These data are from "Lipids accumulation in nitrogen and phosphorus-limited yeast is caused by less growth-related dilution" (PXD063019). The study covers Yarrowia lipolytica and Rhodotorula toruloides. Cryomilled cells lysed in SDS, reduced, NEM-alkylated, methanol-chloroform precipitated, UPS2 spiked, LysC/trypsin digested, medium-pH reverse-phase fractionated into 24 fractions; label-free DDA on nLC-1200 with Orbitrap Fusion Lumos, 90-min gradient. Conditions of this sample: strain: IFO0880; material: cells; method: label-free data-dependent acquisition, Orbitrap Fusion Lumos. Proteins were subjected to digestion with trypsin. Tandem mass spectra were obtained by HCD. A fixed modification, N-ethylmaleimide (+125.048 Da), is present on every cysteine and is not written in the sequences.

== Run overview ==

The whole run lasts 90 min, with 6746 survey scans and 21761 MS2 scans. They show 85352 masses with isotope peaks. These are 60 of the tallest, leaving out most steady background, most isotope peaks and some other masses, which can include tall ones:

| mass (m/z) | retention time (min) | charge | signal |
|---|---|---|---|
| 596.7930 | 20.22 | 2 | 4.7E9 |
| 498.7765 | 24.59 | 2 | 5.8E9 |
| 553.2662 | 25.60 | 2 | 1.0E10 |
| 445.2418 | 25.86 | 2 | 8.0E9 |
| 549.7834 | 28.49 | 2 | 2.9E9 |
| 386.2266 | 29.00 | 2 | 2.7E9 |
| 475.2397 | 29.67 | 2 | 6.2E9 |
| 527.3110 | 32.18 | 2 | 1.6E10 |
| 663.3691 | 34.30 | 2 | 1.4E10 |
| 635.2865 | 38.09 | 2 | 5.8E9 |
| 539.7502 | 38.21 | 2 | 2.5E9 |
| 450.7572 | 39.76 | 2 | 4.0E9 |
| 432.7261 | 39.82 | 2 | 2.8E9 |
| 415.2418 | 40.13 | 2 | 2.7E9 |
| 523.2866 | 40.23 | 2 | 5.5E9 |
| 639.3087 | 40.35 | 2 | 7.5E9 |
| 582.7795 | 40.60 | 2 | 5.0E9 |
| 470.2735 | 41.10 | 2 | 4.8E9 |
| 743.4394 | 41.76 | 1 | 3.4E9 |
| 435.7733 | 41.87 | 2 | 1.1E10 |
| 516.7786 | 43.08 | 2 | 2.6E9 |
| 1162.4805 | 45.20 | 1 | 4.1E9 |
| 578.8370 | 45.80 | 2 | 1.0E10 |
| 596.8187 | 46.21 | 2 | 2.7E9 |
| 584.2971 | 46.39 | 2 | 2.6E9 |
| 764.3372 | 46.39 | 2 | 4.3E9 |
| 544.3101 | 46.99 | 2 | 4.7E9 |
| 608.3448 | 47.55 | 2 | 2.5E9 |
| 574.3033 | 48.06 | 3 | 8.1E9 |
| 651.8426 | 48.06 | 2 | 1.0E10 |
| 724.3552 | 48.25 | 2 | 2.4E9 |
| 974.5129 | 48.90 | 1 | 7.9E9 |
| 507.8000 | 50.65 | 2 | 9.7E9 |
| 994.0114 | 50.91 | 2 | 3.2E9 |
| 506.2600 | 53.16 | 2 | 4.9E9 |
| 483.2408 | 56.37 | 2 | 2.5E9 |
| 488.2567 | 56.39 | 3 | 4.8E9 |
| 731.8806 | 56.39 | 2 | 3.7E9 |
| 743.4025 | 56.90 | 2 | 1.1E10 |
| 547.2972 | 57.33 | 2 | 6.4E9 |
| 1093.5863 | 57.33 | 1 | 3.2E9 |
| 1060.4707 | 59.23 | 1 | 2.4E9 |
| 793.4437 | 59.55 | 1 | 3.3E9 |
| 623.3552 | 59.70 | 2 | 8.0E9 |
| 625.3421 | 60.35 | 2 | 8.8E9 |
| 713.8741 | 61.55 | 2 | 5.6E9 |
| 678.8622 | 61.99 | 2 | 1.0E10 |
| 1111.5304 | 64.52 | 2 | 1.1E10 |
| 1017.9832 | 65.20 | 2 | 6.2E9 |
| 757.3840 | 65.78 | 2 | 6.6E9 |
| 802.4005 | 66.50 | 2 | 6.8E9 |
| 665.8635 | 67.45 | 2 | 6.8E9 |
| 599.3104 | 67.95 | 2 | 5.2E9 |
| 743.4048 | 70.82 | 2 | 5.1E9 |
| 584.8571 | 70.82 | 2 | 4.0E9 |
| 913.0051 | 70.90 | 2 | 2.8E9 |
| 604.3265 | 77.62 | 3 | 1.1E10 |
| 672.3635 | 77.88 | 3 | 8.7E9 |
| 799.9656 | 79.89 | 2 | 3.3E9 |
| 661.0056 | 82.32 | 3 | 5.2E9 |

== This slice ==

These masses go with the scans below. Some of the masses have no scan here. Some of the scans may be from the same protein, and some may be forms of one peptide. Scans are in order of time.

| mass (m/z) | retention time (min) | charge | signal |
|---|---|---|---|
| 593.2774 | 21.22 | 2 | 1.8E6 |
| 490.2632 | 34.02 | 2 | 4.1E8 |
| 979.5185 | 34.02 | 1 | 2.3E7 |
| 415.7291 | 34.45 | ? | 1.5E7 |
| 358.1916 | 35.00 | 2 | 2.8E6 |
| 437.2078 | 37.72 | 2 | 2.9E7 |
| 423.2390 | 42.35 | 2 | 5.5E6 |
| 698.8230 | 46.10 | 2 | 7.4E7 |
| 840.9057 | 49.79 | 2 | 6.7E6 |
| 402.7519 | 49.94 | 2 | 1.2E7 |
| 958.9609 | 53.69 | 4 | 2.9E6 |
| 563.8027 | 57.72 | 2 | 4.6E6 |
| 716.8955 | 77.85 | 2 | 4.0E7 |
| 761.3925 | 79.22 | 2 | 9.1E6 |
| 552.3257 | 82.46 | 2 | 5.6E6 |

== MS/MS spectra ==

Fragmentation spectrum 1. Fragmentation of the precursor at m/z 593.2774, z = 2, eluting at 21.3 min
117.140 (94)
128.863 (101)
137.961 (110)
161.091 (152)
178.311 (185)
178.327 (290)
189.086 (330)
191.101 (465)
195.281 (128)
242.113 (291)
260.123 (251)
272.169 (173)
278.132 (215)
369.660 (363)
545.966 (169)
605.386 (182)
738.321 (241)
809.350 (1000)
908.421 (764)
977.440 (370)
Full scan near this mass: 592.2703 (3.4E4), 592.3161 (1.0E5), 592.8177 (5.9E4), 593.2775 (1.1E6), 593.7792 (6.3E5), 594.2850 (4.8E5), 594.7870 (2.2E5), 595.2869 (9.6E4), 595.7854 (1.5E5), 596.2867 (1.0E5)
Interpreted peaks: 809.350 is b8, 908.421 is b9, 191.101 is y2, 977.440 is b10-18, 369.660 is b7^2, 189.086 is int. ST, 260.123 is y3-18, 738.321 is b7, 278.132 is y3, 161.091 is int. ST-28
Possible sequences:
1. TGHNVNDAVSTA - probable

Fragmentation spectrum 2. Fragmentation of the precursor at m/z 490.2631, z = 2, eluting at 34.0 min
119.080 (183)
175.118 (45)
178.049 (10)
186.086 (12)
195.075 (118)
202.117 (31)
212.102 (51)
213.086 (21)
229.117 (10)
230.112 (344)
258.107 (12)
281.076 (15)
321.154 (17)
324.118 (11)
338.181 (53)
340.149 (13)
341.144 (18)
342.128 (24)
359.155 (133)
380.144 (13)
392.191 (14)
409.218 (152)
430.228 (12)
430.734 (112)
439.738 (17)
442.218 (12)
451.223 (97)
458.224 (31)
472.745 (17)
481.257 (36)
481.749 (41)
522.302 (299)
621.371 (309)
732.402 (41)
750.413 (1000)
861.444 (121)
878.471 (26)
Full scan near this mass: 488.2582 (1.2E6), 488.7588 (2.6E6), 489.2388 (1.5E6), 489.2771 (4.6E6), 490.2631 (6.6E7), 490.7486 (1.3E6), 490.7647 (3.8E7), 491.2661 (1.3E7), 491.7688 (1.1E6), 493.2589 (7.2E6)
Interpreted peaks: 750.413 is y6, 230.112 is b2, 621.371 is y5, 522.302 is y4, 409.218 is y3, 359.155 is b3, 861.444 is y7-17, 430.734 is y7-18^2, 338.181 is y2, 212.102 is b2-18, 175.118 is y1, 732.402 is y6-18, 481.749 is precursor-17^2, 481.257 is precursor-18^2, 202.117 is a2, 458.224 is b4, 878.471 is y7, 342.128 is b3-17, 213.086 is b2-17, 341.144 is b3-18, 321.154 is y2-17, 439.738 is y7^2, 392.191 is y3-17, 258.107 is int. QE, 430.228 is a4, 229.117 is int. EV
Possible sequences:
1. TQEVLAYR - secure

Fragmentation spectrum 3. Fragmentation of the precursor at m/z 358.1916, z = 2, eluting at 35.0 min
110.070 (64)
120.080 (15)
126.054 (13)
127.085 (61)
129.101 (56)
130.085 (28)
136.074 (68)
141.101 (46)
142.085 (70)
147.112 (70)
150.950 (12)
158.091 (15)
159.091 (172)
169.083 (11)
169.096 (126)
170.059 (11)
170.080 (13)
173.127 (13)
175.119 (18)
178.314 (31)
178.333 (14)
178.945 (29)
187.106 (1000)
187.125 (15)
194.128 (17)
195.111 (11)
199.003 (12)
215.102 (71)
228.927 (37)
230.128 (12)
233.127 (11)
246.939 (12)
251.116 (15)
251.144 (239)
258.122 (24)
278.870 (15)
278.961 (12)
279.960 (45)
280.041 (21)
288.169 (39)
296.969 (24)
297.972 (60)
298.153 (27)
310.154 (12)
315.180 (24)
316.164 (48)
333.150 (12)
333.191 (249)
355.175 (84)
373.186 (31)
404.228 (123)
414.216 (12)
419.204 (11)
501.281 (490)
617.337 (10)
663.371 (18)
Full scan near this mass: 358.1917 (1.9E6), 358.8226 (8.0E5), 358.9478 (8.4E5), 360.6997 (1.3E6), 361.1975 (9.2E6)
Interpreted peaks: none made
Possible sequences: no confident match

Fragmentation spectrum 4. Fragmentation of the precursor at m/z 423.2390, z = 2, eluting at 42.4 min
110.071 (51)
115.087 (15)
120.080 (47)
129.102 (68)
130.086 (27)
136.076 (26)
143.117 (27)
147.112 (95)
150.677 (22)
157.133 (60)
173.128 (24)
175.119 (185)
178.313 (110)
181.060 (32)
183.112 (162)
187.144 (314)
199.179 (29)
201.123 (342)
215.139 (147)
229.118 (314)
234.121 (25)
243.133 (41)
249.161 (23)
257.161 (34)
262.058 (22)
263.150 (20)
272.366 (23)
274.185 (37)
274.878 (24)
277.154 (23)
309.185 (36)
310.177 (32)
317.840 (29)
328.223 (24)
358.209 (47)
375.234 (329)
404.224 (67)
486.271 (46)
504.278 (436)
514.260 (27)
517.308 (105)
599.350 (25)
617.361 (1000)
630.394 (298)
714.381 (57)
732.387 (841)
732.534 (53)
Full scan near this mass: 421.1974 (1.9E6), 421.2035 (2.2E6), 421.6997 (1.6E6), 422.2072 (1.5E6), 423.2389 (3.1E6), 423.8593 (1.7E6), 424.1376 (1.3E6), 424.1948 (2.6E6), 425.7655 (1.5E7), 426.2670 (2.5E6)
Interpreted peaks: 617.361 is y5, 732.387 is y6, 504.278 is y4, 201.123 is a2, 375.234 is y3, 229.118 is b2, 175.119 is y1, 215.139 is int. LE-28, 714.381 is y6-18, 358.209 is y3-17, 486.271 is y4-18, 243.133 is int. LE, 274.185 is y2, 309.185 is y5^2, 257.161 is y2-17, 599.350 is y5-18
Possible sequences:
1. LDLETVR - secure

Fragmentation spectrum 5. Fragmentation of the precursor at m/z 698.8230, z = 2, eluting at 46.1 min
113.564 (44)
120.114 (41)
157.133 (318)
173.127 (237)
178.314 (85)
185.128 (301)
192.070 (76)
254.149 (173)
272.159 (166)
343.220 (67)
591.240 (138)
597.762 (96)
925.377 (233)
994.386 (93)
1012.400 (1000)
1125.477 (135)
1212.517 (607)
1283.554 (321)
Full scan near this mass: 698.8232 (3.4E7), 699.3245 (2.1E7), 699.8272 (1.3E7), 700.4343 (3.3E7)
Interpreted peaks: 1012.400 is y8, 1212.517 is y10, 1283.554 is y11, 157.133 is a2, 185.128 is b2, 925.377 is y7, 254.149 is b3-18, 272.159 is b3, 591.240 is y4, 1125.477 is y9, 597.762 is y10-18^2, 994.386 is y8-18
Possible sequences:
1. IASLSGNYCTDK - secure

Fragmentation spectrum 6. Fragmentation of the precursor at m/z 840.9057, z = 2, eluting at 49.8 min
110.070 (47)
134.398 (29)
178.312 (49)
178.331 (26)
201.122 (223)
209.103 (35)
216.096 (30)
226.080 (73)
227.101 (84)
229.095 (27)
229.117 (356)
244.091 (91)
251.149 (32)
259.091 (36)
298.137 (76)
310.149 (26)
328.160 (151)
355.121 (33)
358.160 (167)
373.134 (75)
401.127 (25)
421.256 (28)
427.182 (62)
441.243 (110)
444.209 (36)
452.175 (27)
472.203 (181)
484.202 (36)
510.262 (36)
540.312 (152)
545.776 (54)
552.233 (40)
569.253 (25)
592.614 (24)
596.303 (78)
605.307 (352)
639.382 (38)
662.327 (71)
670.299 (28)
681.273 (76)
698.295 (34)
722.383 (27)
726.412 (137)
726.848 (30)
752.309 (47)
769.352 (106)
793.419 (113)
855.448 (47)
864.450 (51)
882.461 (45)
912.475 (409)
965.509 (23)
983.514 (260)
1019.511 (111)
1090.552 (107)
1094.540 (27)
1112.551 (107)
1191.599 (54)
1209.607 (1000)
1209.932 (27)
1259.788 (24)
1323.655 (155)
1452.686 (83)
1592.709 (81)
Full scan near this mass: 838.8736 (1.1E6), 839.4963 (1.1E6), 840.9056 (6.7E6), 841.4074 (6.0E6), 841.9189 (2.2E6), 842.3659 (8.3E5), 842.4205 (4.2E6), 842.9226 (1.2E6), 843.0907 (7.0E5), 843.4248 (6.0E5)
Interpreted peaks: 1209.607 is y12, 912.475 is y9, 229.117 is b2, 605.307 is y12^2, 983.514 is y10, 201.122 is a2, 472.203 is b4, 358.160 is b3, 1323.655 is y13, 540.312 is y5, 328.160 is y3, 726.412 is y7, 441.243 is y4, 1112.551 is y11, 244.091 is int. EN, 227.101 is int. PE, 1452.686 is y14, 596.303 is y12-18^2, 298.137 is int. PEA, 681.273 is b6-17, 373.134 is int. EEN, 226.080 is int. EN-18, 662.327 is y13^2, 1191.599 is y12-18, 752.309 is b7-17, 855.448 is y8, 110.070 is Imm-H, 552.233 is b5-17, 639.382 is y6, 259.091 is int. EE, 444.209 is a4, 484.202 is int. PEAGE, 209.103 is int. HA, 698.295 is b6, 355.121 is int. EEN-18, 251.149 is int. LH, 726.848 is y14^2, 216.096 is int. EN-28, 670.299 is a6, 421.256 is int. VLHA, 1094.540 is y11-18, 310.149 is y3-18, 569.253 is b5, 965.509 is y10-18
Possible sequences:
1. VEENPEAGESVVLHAT - secure

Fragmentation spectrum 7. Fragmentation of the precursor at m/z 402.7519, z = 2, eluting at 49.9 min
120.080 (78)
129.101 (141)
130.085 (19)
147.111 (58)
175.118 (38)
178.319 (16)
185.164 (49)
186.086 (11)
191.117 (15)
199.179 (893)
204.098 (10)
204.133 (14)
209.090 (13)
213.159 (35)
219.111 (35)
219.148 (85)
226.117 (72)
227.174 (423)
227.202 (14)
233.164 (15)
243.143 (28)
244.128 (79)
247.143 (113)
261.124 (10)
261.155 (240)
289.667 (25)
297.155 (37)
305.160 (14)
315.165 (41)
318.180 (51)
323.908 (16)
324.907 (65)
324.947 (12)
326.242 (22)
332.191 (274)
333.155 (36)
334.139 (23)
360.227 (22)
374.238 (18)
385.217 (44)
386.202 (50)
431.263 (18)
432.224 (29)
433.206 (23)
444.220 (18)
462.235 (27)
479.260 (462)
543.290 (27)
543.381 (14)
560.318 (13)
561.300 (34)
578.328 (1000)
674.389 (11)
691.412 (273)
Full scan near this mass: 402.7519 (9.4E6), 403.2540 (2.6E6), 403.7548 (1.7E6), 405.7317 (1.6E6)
Interpreted peaks: 578.328 is y5, 199.179 is a2, 479.260 is y4, 227.174 is b2, 332.191 is y3, 691.412 is y6, 261.155 is y2, 129.101 is y1-18, 247.143 is int. VF, 219.148 is int. VF-28, 244.128 is y2-17, 120.080 is Imm-F, 147.111 is y1, 318.180 is int. VFA, 185.164 is int. LV-28, 315.165 is y3-17, 333.155 is int. FAN, 219.111 is int. FA, 213.159 is int. LV, 561.300 is y5-17, 432.224 is int. VFAN, 243.143 is y2-18, 462.235 is y4-17, 289.667 is y5^2, 326.242 is b3, 360.227 is int. LVF, 130.085 is y1-17, 431.263 is int. LVFA, 191.117 is int. FA-28, 674.389 is y6-17, 186.086 is int. AN
Possible sequences:
1. LLVFANK - secure

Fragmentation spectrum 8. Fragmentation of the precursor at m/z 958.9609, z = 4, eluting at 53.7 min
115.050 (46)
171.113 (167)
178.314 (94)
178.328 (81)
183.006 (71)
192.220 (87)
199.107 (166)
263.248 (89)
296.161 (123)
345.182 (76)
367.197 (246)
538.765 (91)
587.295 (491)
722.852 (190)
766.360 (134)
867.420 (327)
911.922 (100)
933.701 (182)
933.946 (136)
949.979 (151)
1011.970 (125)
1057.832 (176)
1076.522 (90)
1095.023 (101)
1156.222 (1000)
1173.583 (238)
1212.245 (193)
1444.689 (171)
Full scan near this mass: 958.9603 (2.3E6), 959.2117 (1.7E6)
Interpreted peaks: 1156.222 is y34^3, 587.295 is y12^2, 367.197 is b4, 1173.583 is y12, 1212.245 is y36^3, 722.852 is y15^2, 933.701 is y37^4, 1057.832 is y31^3, 1444.689 is y15, 171.113 is a2, 199.107 is b2, 933.946 is y37^4+i, 766.360 is y16^2, 296.161 is b3, 1095.023 is b21^2, 538.765 is y11^2, 1076.522 is y11
Possible sequences:
1. TPPAPPTPPGQPHTTYQSFADLSPSSPPPHSNGSPGAR - uncertain

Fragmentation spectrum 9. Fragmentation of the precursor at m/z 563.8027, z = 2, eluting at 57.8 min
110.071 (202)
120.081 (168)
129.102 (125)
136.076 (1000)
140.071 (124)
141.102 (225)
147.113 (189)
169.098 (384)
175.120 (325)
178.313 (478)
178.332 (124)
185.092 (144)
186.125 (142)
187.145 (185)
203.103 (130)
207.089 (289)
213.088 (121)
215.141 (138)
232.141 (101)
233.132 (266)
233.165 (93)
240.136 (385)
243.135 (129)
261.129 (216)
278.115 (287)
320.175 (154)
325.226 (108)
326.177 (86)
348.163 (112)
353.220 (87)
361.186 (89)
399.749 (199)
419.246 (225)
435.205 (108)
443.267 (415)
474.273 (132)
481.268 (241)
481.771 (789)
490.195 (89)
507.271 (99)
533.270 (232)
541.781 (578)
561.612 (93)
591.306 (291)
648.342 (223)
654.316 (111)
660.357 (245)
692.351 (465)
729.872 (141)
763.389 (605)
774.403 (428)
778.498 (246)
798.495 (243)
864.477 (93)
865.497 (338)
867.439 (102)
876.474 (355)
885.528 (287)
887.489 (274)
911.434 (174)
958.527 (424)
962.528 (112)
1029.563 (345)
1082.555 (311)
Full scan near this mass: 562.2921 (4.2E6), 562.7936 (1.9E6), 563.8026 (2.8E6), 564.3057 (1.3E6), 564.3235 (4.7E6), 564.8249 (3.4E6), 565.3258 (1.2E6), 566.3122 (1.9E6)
Interpreted peaks: 774.403 is y6, 958.527 is y8, 240.136 is b3, 169.098 is b2, 1029.563 is y9, 175.120 is y1, 887.489 is y7, 660.357 is y5, 141.102 is a2, 474.273 is y4, 325.226 is a4, 232.141 is y2, 361.186 is y3, 353.220 is b4
Possible sequences:
1. PAAINWIEGR - secure

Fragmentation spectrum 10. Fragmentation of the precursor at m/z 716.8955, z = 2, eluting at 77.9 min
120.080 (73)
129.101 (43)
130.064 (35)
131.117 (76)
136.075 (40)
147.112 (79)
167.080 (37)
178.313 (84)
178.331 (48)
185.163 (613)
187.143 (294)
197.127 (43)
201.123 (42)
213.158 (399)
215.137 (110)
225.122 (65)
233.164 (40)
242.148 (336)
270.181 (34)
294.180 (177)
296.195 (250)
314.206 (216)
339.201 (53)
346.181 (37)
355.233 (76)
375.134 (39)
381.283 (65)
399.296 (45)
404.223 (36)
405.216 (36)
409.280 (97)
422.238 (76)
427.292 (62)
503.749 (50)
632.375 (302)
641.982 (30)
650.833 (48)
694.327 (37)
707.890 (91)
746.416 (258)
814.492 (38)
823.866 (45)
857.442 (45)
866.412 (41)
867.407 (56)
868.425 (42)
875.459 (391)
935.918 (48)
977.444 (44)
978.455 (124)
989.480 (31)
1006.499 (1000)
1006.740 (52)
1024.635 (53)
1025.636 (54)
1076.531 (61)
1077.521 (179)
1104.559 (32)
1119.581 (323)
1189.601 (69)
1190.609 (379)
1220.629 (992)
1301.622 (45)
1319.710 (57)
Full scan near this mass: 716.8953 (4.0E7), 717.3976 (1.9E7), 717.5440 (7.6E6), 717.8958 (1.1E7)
Interpreted peaks: none made
Possible sequences: not identified

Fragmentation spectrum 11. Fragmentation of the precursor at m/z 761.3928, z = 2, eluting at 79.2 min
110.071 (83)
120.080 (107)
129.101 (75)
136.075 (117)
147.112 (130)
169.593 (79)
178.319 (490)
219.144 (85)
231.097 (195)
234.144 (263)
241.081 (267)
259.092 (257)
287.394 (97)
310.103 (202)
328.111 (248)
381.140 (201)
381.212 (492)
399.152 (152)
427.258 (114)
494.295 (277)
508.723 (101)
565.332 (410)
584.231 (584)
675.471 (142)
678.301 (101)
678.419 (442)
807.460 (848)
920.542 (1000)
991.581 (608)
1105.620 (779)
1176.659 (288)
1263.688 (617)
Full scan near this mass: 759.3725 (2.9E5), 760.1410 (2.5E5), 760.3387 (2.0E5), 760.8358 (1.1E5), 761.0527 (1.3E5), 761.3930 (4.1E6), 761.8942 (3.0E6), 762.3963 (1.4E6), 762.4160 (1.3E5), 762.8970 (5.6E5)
Interpreted peaks: 920.542 is y8, 807.460 is y7, 1105.620 is y10, 1263.688 is y12, 991.581 is y9, 584.231 is b6-18, 381.212 is y3, 678.419 is y6, 565.332 is y5, 1176.659 is y11, 494.295 is y4, 241.081 is b2-18, 234.144 is y2, 259.092 is b2, 328.111 is b3-18, 231.097 is a2, 399.152 is b4-18, 147.112 is y1, 120.080 is Imm-F, 129.101 is y1-18
Possible sequences:
1. EESANALELAIFSK - secure

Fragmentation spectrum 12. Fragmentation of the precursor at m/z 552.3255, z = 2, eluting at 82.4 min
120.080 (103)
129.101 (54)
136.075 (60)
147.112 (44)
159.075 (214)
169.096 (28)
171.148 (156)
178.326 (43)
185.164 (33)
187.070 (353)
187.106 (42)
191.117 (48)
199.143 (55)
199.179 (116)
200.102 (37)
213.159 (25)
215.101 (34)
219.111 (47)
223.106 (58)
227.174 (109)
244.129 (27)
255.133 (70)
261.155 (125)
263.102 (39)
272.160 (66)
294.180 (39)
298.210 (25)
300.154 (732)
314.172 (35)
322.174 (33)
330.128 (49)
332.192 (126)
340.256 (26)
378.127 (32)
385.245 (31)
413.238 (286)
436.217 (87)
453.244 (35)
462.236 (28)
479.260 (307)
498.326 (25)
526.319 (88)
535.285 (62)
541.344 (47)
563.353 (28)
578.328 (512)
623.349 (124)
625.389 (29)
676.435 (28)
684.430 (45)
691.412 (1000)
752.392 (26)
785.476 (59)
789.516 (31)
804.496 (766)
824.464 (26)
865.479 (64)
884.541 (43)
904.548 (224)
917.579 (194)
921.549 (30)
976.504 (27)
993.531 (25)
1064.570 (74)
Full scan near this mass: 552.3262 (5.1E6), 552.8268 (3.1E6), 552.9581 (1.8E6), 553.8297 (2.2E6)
Relative to scan 7, this peptide measures about 299.15 Da heavier. Recurring here: scan 7's y1, y2, y3, y4, y5 and y6. Shifted by that mass: that scan's b2 to 526.319 (b5 here), b3 to 625.389 (b6 here).
Interpreted peaks: 691.412 is y6, 804.496 is y7, 300.154 is b3, 578.328 is y5, 187.070 is b2, 479.260 is y4, 413.238 is b4, 159.075 is a2, 917.579 is y8, 332.192 is y3, 261.155 is y2, 199.179 is int. LL-28, 227.174 is int. LL, 120.080 is Imm-F, 526.319 is b5, 272.160 is a3, 129.101 is y1-18, 191.117 is int. FA-28, 219.111 is int. FA, 147.112 is y1, 185.164 is int. LV-28, 385.245 is a4, 625.389 is b6, 462.236 is y4-17, 244.129 is y2-17, 340.256 is int. LLL, 298.210 is int. ALL, 498.326 is a5, 213.159 is int. LV
Possible sequences:
1. DALLLVFANK - secure

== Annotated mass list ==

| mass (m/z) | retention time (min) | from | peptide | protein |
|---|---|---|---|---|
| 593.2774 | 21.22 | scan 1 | TGHNVNDAVSTA | Mitochondrial import inner membrane translocase subunit TIM44 (A0A061AEZ6) |
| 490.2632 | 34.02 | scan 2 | TQEVLAYR | Mitochondrial import inner membrane translocase subunit TIM44 (A0A061AEZ6) |
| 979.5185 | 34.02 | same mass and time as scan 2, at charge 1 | TQEVLAYR | Mitochondrial import inner membrane translocase subunit TIM44 (A0A061AEZ6) |
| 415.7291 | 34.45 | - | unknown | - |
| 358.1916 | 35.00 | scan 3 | unknown | - |
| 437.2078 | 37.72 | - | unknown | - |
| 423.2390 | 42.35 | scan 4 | LDLETVR | Proteophosphoglycan 5 (A0A0K3CPD8) |
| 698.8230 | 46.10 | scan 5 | IASLSGNYCTDK | 3-hydroxy-3-methylglutaryl coenzyme A reductase (A0A2T0A2L5) |
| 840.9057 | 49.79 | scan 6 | VEENPEAGESVVLHAT | Mitochondrial import inner membrane translocase subunit TIM44 (A0A061AEZ6) |
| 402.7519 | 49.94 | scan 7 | LLVFANK | ADP-ribosylation factor (A0A061B372) |
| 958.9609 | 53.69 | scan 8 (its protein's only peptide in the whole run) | TPPAPPTPPGQPHTTYQSFADLSPSSPPPHSNGSPGAR (uncertain) | MFS general substrate transporter (A0A2S9ZYU7), if the peptide is right (rests on one peptide) |
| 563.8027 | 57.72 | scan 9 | PAAINWIEGR | 3-hydroxy-3-methylglutaryl coenzyme A reductase (A0A2T0A2L5) |
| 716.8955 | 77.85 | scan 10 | unknown | - |
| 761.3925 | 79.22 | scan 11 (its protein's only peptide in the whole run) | EESANALELAIFSK | Receptor-activated Ca2+-permeable cation channel (A0A2S9ZW45) (rests on one peptide) |
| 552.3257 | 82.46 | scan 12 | DALLLVFANK | ADP-ribosylation factor (A0A061B372) |

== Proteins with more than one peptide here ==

- Scans 1, 2 and 6: 3 peptides of Mitochondrial import inner membrane translocase subunit TIM44 (RHTO0S_01e15258g, A0A061AEZ6). These scans cover residues 141-152, 244-259 and 412-419 of its 468 residues.
- Scans 5 and 9: 2 peptides of 3-hydroxy-3-methylglutaryl coenzyme A reductase (AAT19DRAFT_9574, A0A2T0A2L5). These scans cover residues 1085-1096 and 1098-1107 of its 1313 residues.
- Scans 7 and 12: 2 peptides of ADP-ribosylation factor (FGENESH: predicted gene_11.203, A0A061B372). These scans cover residues 118-127 of its 181 residues.